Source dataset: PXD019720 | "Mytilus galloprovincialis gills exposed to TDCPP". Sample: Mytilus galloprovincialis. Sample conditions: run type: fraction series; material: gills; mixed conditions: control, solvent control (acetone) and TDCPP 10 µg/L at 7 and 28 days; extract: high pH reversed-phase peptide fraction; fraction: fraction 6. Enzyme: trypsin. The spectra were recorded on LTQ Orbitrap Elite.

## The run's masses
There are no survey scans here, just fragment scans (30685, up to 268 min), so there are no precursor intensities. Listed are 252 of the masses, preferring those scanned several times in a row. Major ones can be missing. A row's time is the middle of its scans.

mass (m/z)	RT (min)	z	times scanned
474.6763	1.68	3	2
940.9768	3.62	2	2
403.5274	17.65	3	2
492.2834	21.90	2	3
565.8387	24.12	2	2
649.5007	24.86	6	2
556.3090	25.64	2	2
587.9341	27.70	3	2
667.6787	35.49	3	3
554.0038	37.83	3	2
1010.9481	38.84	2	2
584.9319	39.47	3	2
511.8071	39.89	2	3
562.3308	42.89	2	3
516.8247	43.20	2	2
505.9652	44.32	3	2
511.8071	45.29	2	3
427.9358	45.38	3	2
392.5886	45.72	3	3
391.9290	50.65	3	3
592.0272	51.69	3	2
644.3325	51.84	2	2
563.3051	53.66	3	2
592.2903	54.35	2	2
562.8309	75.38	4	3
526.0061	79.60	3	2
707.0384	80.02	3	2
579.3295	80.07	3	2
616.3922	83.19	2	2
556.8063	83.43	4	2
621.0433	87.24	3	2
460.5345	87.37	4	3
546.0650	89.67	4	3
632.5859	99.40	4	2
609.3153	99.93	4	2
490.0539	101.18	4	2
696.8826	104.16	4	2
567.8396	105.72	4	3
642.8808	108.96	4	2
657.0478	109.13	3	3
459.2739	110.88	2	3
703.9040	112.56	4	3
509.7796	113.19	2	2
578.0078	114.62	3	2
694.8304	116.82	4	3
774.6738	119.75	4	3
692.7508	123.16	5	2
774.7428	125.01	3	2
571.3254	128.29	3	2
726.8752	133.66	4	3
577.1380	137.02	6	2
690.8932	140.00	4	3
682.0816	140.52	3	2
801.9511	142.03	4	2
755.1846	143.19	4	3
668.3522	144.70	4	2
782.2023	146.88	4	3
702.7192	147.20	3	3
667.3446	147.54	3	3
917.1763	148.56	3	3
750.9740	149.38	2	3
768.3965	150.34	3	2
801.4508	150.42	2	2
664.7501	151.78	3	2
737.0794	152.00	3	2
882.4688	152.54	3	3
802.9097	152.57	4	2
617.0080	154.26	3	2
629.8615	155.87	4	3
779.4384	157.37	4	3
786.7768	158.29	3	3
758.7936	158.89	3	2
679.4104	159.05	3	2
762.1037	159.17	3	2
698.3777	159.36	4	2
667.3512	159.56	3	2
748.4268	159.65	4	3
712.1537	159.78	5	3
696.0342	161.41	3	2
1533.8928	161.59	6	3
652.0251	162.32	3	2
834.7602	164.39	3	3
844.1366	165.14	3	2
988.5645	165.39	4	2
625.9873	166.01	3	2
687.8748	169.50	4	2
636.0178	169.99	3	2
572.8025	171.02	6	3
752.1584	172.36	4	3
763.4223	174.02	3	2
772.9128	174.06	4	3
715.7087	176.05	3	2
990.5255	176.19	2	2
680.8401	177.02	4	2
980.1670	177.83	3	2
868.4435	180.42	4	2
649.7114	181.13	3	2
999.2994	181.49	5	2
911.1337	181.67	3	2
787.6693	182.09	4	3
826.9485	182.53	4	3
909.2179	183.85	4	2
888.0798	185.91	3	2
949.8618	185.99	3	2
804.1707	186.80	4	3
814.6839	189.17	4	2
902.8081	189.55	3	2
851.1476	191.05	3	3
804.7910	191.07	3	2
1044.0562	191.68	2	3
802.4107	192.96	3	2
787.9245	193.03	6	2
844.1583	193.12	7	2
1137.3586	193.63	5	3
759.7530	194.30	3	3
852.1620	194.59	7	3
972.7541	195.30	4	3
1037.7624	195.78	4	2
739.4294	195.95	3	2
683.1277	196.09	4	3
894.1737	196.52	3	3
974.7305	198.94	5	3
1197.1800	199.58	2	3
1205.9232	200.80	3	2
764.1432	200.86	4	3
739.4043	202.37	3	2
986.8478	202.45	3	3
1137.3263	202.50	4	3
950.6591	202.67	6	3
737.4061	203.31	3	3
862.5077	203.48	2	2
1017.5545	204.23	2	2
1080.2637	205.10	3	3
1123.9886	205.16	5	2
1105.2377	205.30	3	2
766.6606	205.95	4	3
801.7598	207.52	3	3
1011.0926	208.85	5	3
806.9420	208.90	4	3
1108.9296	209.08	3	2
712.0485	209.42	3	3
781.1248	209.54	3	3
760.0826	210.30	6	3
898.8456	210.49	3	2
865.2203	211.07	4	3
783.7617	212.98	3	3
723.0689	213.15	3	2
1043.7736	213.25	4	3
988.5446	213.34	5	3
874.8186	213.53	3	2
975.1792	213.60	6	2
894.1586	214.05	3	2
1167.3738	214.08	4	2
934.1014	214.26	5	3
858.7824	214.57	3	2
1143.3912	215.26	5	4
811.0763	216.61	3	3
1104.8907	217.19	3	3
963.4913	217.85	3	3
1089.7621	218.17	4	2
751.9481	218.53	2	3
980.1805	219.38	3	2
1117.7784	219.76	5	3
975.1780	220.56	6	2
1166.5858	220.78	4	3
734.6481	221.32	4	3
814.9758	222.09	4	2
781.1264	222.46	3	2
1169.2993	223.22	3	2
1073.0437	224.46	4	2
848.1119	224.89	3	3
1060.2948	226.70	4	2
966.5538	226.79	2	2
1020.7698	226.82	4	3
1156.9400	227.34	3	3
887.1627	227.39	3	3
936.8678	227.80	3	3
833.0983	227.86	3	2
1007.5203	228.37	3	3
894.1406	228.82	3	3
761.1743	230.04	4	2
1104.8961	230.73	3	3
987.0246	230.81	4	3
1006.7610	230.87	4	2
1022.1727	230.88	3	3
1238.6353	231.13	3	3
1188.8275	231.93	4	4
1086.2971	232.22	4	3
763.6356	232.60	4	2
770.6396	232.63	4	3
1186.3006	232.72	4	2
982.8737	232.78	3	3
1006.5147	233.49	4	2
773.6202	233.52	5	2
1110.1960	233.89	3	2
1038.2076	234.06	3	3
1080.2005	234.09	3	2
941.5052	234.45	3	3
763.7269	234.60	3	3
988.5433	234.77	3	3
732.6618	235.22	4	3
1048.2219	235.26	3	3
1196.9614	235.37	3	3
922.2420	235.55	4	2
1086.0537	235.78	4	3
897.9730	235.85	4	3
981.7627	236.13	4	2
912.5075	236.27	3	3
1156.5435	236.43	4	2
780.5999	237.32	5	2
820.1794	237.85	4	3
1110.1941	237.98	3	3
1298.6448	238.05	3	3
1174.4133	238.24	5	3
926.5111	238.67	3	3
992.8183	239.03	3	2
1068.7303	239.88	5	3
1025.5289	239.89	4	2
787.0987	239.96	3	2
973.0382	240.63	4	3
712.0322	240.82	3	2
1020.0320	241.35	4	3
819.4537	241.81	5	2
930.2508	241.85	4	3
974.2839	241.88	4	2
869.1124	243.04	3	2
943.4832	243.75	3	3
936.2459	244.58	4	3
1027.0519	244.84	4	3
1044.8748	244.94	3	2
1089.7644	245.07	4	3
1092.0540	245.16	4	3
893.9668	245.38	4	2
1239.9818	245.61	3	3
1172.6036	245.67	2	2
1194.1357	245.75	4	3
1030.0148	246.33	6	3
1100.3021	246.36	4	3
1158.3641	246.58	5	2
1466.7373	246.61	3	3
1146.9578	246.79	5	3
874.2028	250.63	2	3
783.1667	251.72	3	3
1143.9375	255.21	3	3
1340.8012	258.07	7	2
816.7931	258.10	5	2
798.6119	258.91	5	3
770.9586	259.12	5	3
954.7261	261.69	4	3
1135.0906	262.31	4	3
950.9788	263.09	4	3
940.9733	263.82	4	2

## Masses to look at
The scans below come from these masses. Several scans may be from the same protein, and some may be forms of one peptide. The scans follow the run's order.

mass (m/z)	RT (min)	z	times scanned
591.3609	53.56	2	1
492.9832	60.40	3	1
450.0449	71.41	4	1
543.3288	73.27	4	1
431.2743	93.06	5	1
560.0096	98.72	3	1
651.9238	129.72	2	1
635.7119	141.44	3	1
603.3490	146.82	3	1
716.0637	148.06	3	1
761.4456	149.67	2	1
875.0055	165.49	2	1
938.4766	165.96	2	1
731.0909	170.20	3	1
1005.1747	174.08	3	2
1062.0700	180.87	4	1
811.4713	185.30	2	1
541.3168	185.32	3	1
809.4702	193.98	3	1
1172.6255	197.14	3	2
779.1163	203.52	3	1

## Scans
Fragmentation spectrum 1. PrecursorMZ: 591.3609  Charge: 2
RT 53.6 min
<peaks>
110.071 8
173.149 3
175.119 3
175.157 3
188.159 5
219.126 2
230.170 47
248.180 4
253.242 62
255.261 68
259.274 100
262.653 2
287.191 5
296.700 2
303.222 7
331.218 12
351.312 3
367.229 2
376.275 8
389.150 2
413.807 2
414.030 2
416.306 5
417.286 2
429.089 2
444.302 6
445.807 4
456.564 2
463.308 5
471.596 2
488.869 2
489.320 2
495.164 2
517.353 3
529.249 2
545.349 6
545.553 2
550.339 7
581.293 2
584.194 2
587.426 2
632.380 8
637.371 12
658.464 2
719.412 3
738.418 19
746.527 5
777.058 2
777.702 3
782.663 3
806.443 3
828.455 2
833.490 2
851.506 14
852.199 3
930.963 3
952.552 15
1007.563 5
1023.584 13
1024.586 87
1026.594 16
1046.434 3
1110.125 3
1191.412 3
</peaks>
Proposed sequence: [TMT6plex]-TLTSSSK[TMT6plex]
ID confidence: 0.99
Peak identities: y1 376.28; y2 463.31; y3 550.34; y4 637.37; y5 738.42; y6 851.51; b1 331.22; b2 444.30; b3 545.35; b4 632.38; b5 719.41; b6 806.44; y6-18 833.49; a1 303.22; a2 416.31; a3 517.35; tag ion 230.17

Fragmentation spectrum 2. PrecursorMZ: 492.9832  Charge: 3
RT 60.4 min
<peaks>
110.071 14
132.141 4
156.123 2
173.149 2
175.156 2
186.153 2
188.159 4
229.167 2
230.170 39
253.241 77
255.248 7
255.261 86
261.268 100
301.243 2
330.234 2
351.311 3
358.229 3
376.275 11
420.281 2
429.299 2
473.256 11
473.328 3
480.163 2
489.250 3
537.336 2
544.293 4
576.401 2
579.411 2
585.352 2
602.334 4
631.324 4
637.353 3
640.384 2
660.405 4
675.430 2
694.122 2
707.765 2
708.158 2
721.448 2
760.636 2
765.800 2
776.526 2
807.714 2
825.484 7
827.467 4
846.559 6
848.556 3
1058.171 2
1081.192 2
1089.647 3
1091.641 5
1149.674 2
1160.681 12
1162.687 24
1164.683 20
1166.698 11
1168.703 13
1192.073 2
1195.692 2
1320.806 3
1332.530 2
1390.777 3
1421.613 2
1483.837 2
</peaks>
Proposed sequence: [TMT6plex]-GADASLK[TMT6plex]K[TMT6plex]
ID confidence: 0.75
Peak identities: y1 376.28; b2 358.23; b3 473.26; b4 544.29; b5 631.32; a2 330.23; tag ion 230.17

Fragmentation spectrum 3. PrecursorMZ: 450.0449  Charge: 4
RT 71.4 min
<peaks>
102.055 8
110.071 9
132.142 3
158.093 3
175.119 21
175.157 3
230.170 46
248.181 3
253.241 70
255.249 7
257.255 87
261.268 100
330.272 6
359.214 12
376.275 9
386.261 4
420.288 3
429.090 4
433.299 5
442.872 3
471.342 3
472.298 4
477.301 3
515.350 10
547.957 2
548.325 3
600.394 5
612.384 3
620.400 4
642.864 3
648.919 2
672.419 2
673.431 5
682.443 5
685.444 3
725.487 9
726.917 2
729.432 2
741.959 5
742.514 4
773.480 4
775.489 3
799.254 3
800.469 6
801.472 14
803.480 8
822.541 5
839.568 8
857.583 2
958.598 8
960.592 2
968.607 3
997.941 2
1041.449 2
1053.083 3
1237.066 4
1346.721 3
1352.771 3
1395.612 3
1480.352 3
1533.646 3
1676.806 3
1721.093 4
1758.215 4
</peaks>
Proposed sequence: [TMT6plex]-ELK[TMT6plex]EPPIK[TMT6plex]R
ID confidence: 0.99
Peak identities: y1 175.12; y4 742.51; y5 839.57; y5^2 420.29; y6 968.61; b1 359.21; b2 472.30; b4 958.60; y1-17 158.09; y2-17 515.35; y4-17 725.49; y5-17 822.54; Imm-E 102.06; tag ion 230.17

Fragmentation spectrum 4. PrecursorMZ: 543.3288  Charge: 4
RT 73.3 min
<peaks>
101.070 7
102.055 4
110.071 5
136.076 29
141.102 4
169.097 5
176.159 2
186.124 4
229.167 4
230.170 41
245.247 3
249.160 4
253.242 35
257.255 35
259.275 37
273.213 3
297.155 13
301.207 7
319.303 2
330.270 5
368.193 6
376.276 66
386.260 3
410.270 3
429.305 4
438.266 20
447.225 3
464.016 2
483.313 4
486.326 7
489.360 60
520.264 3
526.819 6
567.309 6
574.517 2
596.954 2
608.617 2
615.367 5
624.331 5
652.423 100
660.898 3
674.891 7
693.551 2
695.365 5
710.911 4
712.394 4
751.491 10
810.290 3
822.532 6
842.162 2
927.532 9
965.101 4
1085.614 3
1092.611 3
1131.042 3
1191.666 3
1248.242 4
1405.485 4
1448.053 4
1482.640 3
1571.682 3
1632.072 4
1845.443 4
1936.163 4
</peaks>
Proposed sequence: [TMT6plex]-AHEGAK[TMT6plex]PAQAVYLK[TMT6plex]
ID confidence: 0.99
Peak identities: y1 376.28; y2 489.36; y3 652.42; y4 751.49; y5 822.53; b1 301.21; b2 438.27; b3 567.31; b4 624.33; b5 695.37; b6^2 526.82; b9^2 674.89; a1 273.21; a2 410.27; int(PA-28) 141.10; int(PA) 169.10; int(PAQ) 297.16; int(PAQA) 368.19; int(AK[TMT6plex]) 429.31; int(GAK[TMT6plex]) 486.33; int(EGAK[TMT6plex]) 615.37; Imm-Q 101.07; Imm-E 102.06; Imm-H 110.07; Imm-Y 136.08; tag ion 230.17

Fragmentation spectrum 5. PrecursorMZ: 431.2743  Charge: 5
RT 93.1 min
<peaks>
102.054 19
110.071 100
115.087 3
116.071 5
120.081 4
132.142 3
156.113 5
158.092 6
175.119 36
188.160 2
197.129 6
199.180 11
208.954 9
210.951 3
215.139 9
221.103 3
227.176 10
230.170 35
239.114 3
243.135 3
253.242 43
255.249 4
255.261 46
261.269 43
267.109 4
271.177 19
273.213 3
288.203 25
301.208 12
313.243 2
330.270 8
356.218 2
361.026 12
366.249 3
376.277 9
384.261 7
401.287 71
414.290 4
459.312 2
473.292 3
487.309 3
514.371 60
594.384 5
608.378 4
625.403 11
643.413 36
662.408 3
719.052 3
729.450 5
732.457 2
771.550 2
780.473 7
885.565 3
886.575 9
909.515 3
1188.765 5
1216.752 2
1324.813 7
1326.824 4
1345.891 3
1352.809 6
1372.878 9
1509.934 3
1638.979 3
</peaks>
Proposed sequence: [TMT6plex]-ALK[TMT6plex]DK[TMT6plex]EHEILLR
ID confidence: 0.99
Peak identities: y1 175.12; y2 288.20; y3 401.29; y4 514.37; y5 643.41; y6 780.47; y7 909.52; b1 301.21; b2 414.29; b3 771.55; b4 886.58; b6 1372.88; b7 1509.93; b8 1638.98; y1-17 158.09; y2-17 271.18; y3-17 384.26; y5-18 625.40; a1 273.21; int(IL-28) 199.18; int(EI-28) 215.14; int(IL) 227.18; int(EH-28) 239.11; int(EI) 243.14; int(EH) 267.11; int(EIL) 356.22; int(K[TMT6plex]E-28) 459.31; int(K[TMT6plex]D) 473.29; int(K[TMT6plex]E) 487.31; Imm-E 102.05; Imm-H 110.07; tag ion 230.17

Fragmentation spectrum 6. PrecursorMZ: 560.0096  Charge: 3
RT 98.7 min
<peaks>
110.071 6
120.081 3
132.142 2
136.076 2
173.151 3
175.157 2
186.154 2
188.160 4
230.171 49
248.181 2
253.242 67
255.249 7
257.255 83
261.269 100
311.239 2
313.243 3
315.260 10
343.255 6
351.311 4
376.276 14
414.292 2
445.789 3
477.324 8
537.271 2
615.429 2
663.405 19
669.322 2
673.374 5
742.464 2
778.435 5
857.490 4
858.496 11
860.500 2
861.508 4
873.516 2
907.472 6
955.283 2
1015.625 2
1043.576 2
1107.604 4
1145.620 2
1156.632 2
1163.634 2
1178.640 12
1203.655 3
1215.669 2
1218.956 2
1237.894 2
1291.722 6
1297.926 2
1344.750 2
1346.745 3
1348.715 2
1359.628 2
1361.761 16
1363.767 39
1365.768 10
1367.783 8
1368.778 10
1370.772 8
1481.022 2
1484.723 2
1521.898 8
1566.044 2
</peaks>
Proposed sequence: [TMT6plex]-IAK[TMT6plex]EDWTK[TMT6plex]
ID confidence: 0.90
Peak identities: y1 376.28; y2 477.32; y3 663.41; y4 778.44; y5 907.47; b1 343.26; b2 414.29; b5 1015.63; a1 315.26; tag ion 230.17

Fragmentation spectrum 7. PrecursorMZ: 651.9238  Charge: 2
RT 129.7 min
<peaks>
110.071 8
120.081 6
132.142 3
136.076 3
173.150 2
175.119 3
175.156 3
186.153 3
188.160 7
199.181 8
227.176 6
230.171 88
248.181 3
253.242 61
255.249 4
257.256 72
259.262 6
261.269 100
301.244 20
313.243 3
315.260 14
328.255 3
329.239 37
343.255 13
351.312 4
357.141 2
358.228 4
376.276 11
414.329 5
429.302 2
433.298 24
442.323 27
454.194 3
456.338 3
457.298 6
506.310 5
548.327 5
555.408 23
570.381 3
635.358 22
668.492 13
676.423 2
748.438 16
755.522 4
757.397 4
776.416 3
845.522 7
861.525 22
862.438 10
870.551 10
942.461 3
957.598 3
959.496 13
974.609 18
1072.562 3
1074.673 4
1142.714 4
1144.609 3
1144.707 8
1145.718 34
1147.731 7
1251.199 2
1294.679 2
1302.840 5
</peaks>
Proposed sequence: [TMT6plex]-VILLSDGK[TMT6plex]
ID confidence: 0.99
Peak identities: y1 376.28; y2 433.30; y3 548.33; y4 635.36; y5 748.44; y6 861.53; y7 974.61; b1 329.24; b2 442.32; b3 555.41; b4 668.49; b5 755.52; b6 870.55; a1 301.24; a2 414.33; prec 1302.84; tag ion 230.17

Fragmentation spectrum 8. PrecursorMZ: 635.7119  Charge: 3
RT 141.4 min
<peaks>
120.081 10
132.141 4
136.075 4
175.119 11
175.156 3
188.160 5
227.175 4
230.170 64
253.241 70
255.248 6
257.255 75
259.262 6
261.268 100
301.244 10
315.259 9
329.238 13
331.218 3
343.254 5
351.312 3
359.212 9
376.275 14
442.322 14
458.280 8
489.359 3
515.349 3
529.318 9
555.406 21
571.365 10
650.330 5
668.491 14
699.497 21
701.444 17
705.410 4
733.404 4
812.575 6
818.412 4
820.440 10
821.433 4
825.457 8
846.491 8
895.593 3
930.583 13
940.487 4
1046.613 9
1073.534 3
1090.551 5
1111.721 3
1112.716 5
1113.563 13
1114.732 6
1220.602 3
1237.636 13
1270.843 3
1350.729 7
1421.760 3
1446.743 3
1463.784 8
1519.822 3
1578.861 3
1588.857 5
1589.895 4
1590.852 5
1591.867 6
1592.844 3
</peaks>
Proposed sequence: [TMT6plex]-VILLFDEQGEK[TMT6plex]R
ID confidence: 0.99
Peak identities: y1 175.12; y5 846.49; y8 1237.64; y9 1350.73; b1 329.24; b2 442.32; b3 555.41; b4 668.49; b6 930.58; y2-17 515.35; y7-17 1073.53; y8-17 1220.60; a1 301.24; Imm-F 120.08; tag ion 230.17

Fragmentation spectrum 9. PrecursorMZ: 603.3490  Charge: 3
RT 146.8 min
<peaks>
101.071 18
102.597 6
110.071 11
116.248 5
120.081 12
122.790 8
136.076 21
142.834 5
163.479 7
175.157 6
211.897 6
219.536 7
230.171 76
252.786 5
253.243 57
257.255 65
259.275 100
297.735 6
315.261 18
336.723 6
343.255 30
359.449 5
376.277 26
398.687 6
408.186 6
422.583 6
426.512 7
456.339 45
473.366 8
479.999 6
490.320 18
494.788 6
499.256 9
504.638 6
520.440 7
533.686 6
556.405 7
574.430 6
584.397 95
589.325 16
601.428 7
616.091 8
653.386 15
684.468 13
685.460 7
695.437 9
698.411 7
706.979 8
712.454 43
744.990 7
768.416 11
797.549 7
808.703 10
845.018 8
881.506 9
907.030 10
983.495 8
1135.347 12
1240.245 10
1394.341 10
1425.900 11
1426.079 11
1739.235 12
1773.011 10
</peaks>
Proposed sequence: [TMT6plex]-ILQQLTNDYNK[TMT6plex]
ID confidence: 0.99
Peak identities: y1 376.28; y2 490.32; y3 653.39; y4 768.42; y6 983.50; b1 343.26; b2 456.34; b3 584.40; b4 712.45; b4-17 695.44; a1 315.26; a3 556.41; Imm-Q 101.07; Imm-Y 136.08; tag ion 230.17

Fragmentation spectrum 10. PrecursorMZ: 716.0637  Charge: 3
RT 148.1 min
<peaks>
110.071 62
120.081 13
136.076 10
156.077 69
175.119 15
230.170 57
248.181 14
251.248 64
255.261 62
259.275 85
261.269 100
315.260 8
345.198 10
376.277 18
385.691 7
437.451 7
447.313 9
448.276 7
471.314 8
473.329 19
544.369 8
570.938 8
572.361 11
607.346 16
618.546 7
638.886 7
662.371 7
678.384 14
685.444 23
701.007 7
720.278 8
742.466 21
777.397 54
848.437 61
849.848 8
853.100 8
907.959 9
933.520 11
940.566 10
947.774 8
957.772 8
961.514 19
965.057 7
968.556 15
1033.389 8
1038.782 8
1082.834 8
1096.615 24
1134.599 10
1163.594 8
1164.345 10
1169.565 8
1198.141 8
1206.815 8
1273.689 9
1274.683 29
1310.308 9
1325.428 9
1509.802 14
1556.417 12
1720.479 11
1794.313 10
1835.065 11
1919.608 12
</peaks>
Proposed sequence: [TMT6plex]-LQTIGPEQMIQAC[Carbamidomethyl]AK[TMT6plex]
ID confidence: 0.90
Peak identities: y1 376.28; y2 447.31; y3 607.35; y4 678.38; b2 471.31; b3 572.36; b4 685.44; b5 742.47; b7 968.56; b8 1096.62; a1 315.26; a3 544.37; a7 940.57; tag ion 230.17

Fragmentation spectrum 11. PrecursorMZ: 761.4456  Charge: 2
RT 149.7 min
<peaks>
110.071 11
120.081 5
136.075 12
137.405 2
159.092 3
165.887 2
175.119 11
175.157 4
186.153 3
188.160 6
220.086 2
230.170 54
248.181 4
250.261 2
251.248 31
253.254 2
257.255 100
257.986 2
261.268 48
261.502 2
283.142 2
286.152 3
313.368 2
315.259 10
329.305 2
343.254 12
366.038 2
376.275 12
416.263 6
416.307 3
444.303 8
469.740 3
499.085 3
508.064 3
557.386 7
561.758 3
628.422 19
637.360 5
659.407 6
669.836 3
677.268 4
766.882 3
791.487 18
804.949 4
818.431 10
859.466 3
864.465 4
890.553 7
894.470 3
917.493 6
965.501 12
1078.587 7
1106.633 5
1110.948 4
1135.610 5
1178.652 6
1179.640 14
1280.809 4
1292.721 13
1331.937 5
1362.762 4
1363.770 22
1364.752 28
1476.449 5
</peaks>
Proposed sequence: [TMT6plex]-LTIAYVSELQR
ID confidence: 0.99
Peak identities: y1 175.12; y3 416.26; y7 894.47; y8 965.50; y9 1078.59; y10 1179.64; b1 343.25; b2 444.30; b3 557.39; b4 628.42; b5 791.49; b6 890.55; b8 1106.63; y2-17 286.15; a1 315.26; a2 416.31; Imm-Y 136.08; tag ion 230.17

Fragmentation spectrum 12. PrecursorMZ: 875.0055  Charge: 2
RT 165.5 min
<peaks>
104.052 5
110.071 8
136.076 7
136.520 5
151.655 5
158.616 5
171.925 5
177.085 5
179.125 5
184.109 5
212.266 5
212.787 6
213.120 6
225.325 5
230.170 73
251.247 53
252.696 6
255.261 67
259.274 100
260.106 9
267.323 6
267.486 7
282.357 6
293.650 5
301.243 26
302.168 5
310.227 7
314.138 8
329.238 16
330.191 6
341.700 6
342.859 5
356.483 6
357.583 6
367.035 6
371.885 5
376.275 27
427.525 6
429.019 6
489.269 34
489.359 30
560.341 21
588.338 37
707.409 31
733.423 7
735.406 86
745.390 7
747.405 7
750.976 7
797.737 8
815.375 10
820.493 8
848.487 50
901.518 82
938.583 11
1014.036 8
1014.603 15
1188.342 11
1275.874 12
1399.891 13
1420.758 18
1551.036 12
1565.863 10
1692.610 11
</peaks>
Proposed sequence: [TMT6plex]-VC[Carbamidomethyl]VFIPAEDLK[TMT6plex]
ID confidence: 0.99
Peak identities: y1 376.28; y2 489.36; y4 733.42; y6 901.52; y7 1014.60; y10 1420.76; b1 329.24; b2 489.27; b3 588.34; b4 735.41; b5 848.49; a1 301.24; a3 560.34; a4 707.41; a5 820.49; int(C[Carbamidomethyl]V) 260.11; tag ion 230.17

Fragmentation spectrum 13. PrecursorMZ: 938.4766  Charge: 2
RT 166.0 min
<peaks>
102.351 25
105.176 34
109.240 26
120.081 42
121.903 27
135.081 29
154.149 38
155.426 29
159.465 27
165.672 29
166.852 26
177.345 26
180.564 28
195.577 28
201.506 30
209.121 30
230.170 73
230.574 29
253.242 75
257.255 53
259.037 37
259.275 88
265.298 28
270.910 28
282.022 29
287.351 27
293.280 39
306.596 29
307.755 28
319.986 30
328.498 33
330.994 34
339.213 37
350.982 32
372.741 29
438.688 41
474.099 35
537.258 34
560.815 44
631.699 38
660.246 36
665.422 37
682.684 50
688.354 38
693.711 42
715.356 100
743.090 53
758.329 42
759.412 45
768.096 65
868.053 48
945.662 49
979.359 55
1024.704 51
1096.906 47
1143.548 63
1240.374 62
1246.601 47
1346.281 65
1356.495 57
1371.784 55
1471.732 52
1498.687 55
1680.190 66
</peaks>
Proposed sequence: not identified

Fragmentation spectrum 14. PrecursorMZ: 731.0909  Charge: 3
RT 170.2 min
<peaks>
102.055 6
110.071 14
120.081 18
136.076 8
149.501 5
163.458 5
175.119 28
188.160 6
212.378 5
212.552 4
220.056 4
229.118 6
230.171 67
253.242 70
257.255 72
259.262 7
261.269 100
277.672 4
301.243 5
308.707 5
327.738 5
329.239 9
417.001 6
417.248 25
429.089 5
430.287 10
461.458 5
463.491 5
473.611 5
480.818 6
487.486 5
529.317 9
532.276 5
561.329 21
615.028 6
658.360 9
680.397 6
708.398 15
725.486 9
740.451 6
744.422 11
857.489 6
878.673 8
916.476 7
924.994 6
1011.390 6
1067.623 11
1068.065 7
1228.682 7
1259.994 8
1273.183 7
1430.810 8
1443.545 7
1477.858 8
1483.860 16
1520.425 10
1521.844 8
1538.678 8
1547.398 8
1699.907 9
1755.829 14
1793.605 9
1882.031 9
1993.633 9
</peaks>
Proposed sequence: [TMT6plex]-VTMFPIK[TMT6plex]GDIVDLER
ID confidence: 0.99
Peak identities: y1 175.12; y3 417.25; y4 532.28; y6 744.42; y8 916.48; y11 1483.86; b1 329.24; b2 430.29; b3 561.33; b4 708.40; b9-17 1430.81; a1 301.24; int(PIK[TMT6plex]GD) 740.45; Imm-E 102.06; Imm-F 120.08; tag ion 230.17

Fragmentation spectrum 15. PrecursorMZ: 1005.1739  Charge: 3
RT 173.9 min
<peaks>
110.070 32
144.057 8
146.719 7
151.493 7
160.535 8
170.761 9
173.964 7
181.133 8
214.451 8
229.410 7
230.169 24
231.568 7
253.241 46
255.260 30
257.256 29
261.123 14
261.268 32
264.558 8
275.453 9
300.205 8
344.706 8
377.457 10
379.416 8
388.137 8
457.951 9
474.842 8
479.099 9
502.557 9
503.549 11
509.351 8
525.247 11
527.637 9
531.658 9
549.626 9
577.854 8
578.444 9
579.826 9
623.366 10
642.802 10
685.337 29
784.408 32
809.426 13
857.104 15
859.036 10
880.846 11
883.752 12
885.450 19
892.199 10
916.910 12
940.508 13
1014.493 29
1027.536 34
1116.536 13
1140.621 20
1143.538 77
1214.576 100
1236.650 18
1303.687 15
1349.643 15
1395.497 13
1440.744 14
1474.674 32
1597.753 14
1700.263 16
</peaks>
Proposed sequence: unknown

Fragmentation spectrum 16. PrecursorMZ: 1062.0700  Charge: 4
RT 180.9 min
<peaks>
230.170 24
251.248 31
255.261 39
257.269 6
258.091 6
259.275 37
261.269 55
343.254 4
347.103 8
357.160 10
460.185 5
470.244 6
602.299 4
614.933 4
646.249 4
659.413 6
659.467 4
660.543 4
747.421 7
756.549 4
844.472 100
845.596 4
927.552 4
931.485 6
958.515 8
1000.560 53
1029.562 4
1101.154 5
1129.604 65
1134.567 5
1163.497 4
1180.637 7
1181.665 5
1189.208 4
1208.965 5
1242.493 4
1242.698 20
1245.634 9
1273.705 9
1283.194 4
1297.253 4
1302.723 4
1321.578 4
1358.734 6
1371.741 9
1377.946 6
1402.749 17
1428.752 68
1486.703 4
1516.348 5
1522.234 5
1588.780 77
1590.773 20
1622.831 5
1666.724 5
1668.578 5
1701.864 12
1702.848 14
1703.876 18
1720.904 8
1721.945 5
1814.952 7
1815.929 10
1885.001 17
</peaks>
Proposed sequence: [TMT6plex]-GGEEK[TMT6plex]EVNTPFGK[TMT6plex]PSDALIC[Carbamidomethyl]GEIEGVPC[Carbamidomethyl]VLLSR
ID confidence: 0.90
Peak identities: y6 747.42; y7 844.47; y9 1000.56; y10 1129.60; y11 1242.70; y12 1371.74; y13 1428.75; y14 1588.78; y15 1701.86; y16 1814.95; b4 602.30; b9 1402.75; b16^2 1180.64; int(PC[Carbamidomethyl]) 258.09; int(C[Carbamidomethyl]GE) 347.10; int(VPC[Carbamidomethyl]) 357.16; int(IC[Carbamidomethyl]GE) 460.19; int(PC[Carbamidomethyl]VL) 470.24; int(PFGK[TMT6plex]) 659.41; tag ion 230.17

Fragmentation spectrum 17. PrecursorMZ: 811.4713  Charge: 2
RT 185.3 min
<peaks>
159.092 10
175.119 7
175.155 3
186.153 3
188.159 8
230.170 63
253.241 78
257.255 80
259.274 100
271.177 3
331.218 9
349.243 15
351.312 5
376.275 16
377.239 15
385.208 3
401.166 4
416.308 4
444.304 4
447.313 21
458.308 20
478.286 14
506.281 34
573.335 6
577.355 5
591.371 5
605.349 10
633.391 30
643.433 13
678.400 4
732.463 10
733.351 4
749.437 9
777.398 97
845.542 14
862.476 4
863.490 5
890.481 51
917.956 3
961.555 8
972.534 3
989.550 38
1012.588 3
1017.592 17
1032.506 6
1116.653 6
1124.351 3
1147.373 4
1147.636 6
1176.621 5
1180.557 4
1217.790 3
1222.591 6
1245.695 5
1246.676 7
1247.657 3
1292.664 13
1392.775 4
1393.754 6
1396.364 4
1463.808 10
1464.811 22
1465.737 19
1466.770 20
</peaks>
Proposed sequence: [TMT6plex]-FEVGDLVWAK[TMT6plex]
ID confidence: 0.99
Peak identities: y1 376.28; y2 447.31; y3 633.39; y4 732.46; y5 845.54; y7 1017.59; y8 1116.65; y9 1245.70; b1 377.24; b2 506.28; b3 605.35; b5 777.40; b6 890.48; b7 989.55; b9 1246.68; a1 349.24; a2 478.29; a3 577.36; a7 961.56; int(VGDL) 385.21; int(EVGD) 401.17; Imm-W 159.09; tag ion 230.17

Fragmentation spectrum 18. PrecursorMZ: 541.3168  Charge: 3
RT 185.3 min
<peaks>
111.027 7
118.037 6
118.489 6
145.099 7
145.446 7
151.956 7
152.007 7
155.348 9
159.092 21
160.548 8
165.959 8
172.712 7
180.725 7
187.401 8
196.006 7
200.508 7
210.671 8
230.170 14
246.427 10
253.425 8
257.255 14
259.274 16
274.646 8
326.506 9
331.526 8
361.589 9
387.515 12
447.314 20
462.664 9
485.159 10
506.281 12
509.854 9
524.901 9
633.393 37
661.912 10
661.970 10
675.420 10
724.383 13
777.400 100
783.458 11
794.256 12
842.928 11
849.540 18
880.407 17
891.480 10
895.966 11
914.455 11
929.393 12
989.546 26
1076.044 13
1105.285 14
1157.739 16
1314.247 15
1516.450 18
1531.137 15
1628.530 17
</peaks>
Same neutral mass as scan 17, at another charge and at about the same time. Shared peaks include scan 17's b2, b5, b7, y2 and y3.
Proposed sequence: [TMT6plex]-FEVGDLVWAK[TMT6plex]
ID confidence: 0.90
Peak identities: y2 447.31; y3 633.39; b2 506.28; b5 777.40; b7 989.55; Imm-W 159.09; tag ion 230.17

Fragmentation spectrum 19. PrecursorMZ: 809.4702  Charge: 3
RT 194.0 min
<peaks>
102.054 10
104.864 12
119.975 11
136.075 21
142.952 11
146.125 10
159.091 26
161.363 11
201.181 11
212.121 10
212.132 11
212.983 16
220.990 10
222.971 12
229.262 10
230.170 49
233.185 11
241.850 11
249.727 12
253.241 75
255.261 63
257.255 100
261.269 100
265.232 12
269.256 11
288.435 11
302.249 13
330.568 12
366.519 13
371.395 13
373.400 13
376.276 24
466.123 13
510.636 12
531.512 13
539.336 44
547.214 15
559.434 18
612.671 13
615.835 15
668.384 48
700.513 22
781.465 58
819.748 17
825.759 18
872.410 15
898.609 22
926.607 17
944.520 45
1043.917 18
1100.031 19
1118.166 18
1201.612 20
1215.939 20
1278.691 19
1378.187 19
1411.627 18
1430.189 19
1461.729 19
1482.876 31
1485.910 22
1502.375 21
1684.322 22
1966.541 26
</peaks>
Proposed sequence: [TMT6plex]-K[TMT6plex]LPEWLEQYIEYK[TMT6plex]
ID confidence: 0.99
Peak identities: y1 376.28; y2 539.34; y3 668.38; y4 781.47; y5 944.52; y7 1201.61; b2 700.51; b4 926.61; b8 1482.88; a1 559.43; a4 898.61; Imm-E 102.05; Imm-Y 136.08; Imm-W 159.09; tag ion 230.17

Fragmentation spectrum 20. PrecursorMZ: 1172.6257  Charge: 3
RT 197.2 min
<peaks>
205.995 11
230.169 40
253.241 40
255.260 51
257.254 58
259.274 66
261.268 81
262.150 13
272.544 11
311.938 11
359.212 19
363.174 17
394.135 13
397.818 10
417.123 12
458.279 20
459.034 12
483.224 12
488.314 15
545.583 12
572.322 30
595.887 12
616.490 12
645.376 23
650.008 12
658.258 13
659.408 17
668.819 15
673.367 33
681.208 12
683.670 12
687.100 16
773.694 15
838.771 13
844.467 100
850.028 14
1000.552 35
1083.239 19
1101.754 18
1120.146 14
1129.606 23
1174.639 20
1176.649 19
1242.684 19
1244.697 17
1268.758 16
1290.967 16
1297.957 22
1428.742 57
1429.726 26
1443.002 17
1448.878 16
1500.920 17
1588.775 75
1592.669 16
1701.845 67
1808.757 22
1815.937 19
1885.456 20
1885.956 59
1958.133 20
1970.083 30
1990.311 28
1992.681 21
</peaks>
Against scan 16, the neutral mass is about 729.40 Da lighter. Recurring here: that scan's y7, y9, y10, y11, y13, y14 and y15. Moved by the same mass: scan 16's b9 to 673.37 (b4 here).
Proposed sequence: [TMT6plex]-EVNTPFGK[TMT6plex]PSDALIC[Carbamidomethyl]GEIEGVPC[Carbamidomethyl]VLLSR
ID confidence: 0.99
Peak identities: y2 262.15; y4 488.31; y7 844.47; y9 1000.55; y10 1129.61; y11 1242.68; y13 1428.74; y14 1588.78; y15 1701.85; b1 359.21; b2 458.28; b3 572.32; b4 673.37; a4 645.38; int(PFGK[TMT6plex]) 659.41; tag ion 230.17

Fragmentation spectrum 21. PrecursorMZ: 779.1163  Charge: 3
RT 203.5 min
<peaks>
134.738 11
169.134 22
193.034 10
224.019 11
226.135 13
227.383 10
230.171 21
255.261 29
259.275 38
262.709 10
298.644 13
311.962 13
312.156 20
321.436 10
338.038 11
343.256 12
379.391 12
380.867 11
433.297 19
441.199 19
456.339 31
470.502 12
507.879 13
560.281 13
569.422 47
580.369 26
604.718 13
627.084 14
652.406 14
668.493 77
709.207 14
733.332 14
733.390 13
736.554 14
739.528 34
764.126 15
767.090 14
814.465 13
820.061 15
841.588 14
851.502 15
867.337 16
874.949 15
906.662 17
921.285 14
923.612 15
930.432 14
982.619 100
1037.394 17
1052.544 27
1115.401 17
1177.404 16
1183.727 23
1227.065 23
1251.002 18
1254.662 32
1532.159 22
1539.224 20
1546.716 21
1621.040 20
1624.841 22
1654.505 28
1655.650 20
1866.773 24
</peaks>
Proposed sequence: [TMT6plex]-LILVAQDVPVDEYAFGK[TMT6plex]
ID confidence: 0.99
Peak identities: y2 433.30; y3 580.37; y5 814.47; y9 1254.66; b1 343.26; b2 456.34; b3 569.42; b4 668.49; b5 739.53; b7 982.62; y14-18^2 874.95; int(DVP) 312.16; int(PVDE) 441.20; tag ion 230.17

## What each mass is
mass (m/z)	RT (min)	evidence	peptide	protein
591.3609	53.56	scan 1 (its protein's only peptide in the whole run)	[TMT6plex]-TLTSSSK[TMT6plex]	Fibropellin-1 (A0A8B6ETV1) (rests on one peptide)
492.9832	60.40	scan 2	[TMT6plex]-GADASLK[TMT6plex]K[TMT6plex] (uncertain)	Uncharacterized protein (A0A8B6C705), if the peptide is right
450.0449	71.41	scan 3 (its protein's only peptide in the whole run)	[TMT6plex]-ELK[TMT6plex]EPPIK[TMT6plex]R	U4/U6.U5 tri-snRNP component SNU23 (A0A8B6DS35) (rests on one peptide)
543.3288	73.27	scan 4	[TMT6plex]-AHEGAK[TMT6plex]PAQAVYLK[TMT6plex]	Coronin-1B/1C/6 (A0A8B6EMU2)
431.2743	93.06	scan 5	[TMT6plex]-ALK[TMT6plex]DK[TMT6plex]EHEILLR	Uncharacterized protein (A0A8B6C705)
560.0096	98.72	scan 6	[TMT6plex]-IAK[TMT6plex]EDWTK[TMT6plex]	S-methyl-5'-thioadenosine phosphorylase (A0A8B6EJH7)
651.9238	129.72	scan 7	[TMT6plex]-VILLSDGK[TMT6plex]	VWFA domain-containing protein (A0A8B6F364)
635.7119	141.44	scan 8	[TMT6plex]-VILLFDEQGEK[TMT6plex]R	Intraflagellar transport protein 172 (A0A8B6CL25)
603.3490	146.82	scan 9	[TMT6plex]-ILQQLTNDYNK[TMT6plex]	VWFA domain-containing protein (A0A8B6F364)
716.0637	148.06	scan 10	[TMT6plex]-LQTIGPEQMIQAC[Carbamidomethyl]AK[TMT6plex]	RING-type E3 ubiquitin transferase (A0A8B6ES16)
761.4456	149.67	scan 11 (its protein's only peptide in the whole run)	[TMT6plex]-LTIAYVSELQR	VWFA domain-containing protein (A0A8B6DFP5) (rests on one peptide)
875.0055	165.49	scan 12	[TMT6plex]-VC[Carbamidomethyl]VFIPAEDLK[TMT6plex]	RING-type E3 ubiquitin transferase (A0A8B6ES16)
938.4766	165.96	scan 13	unassigned	-
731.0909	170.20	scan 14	[TMT6plex]-VTMFPIK[TMT6plex]GDIVDLER	Intraflagellar transport protein 172 (A0A8B6CL25)
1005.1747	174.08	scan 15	unassigned	-
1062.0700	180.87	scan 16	[TMT6plex]-GGEEK[TMT6plex]EVNTPFGK[TMT6plex]PSDALIC[Carbamidomethyl]GEIEGVPC[Carbamidomethyl]VLLSR	S-methyl-5'-thioadenosine phosphorylase (A0A8B6EJH7)
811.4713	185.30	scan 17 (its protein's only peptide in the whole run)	[TMT6plex]-FEVGDLVWAK[TMT6plex]	PWWP domain-containing protein (A0A8B6FRZ9) (rests on one peptide)
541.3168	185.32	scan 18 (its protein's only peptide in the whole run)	[TMT6plex]-FEVGDLVWAK[TMT6plex]	PWWP domain-containing protein (A0A8B6FRZ9) (rests on one peptide)
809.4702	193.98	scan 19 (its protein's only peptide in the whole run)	[TMT6plex]-K[TMT6plex]LPEWLEQYIEYK[TMT6plex]	EF-hand domain-containing protein (A0A8B6D2T9) (rests on one peptide)
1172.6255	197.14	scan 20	[TMT6plex]-EVNTPFGK[TMT6plex]PSDALIC[Carbamidomethyl]GEIEGVPC[Carbamidomethyl]VLLSR	S-methyl-5'-thioadenosine phosphorylase (A0A8B6EJH7)
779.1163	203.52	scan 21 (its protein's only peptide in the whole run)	[TMT6plex]-LILVAQDVPVDEYAFGK[TMT6plex]	Myosin I (A0A8B6BF42) (rests on one peptide)

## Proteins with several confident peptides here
- Scans 6, 16 and 20: 3 peptides of S-methyl-5'-thioadenosine phosphorylase (MGAL_10B008149, A0A8B6EJH7). These scans cover residues 23-55 and 253-260 of its 279 residues.
- Scans 7 and 9: 2 peptides of VWFA domain-containing protein (MGAL_10B045153, A0A8B6F364). These scans cover residues 503-513 and 558-565 of its 874 residues.
- Scans 8 and 14: 2 peptides of Intraflagellar transport protein 172 (MGAL_10B023766, A0A8B6CL25). These scans cover residues 39-50 and 558-572 of its 943 residues.
- Scans 10 and 12: 2 peptides of RING-type E3 ubiquitin transferase (MGAL_10B066650, A0A8B6ES16). These scans cover residues 264-274 and 445-459 of its 859 residues.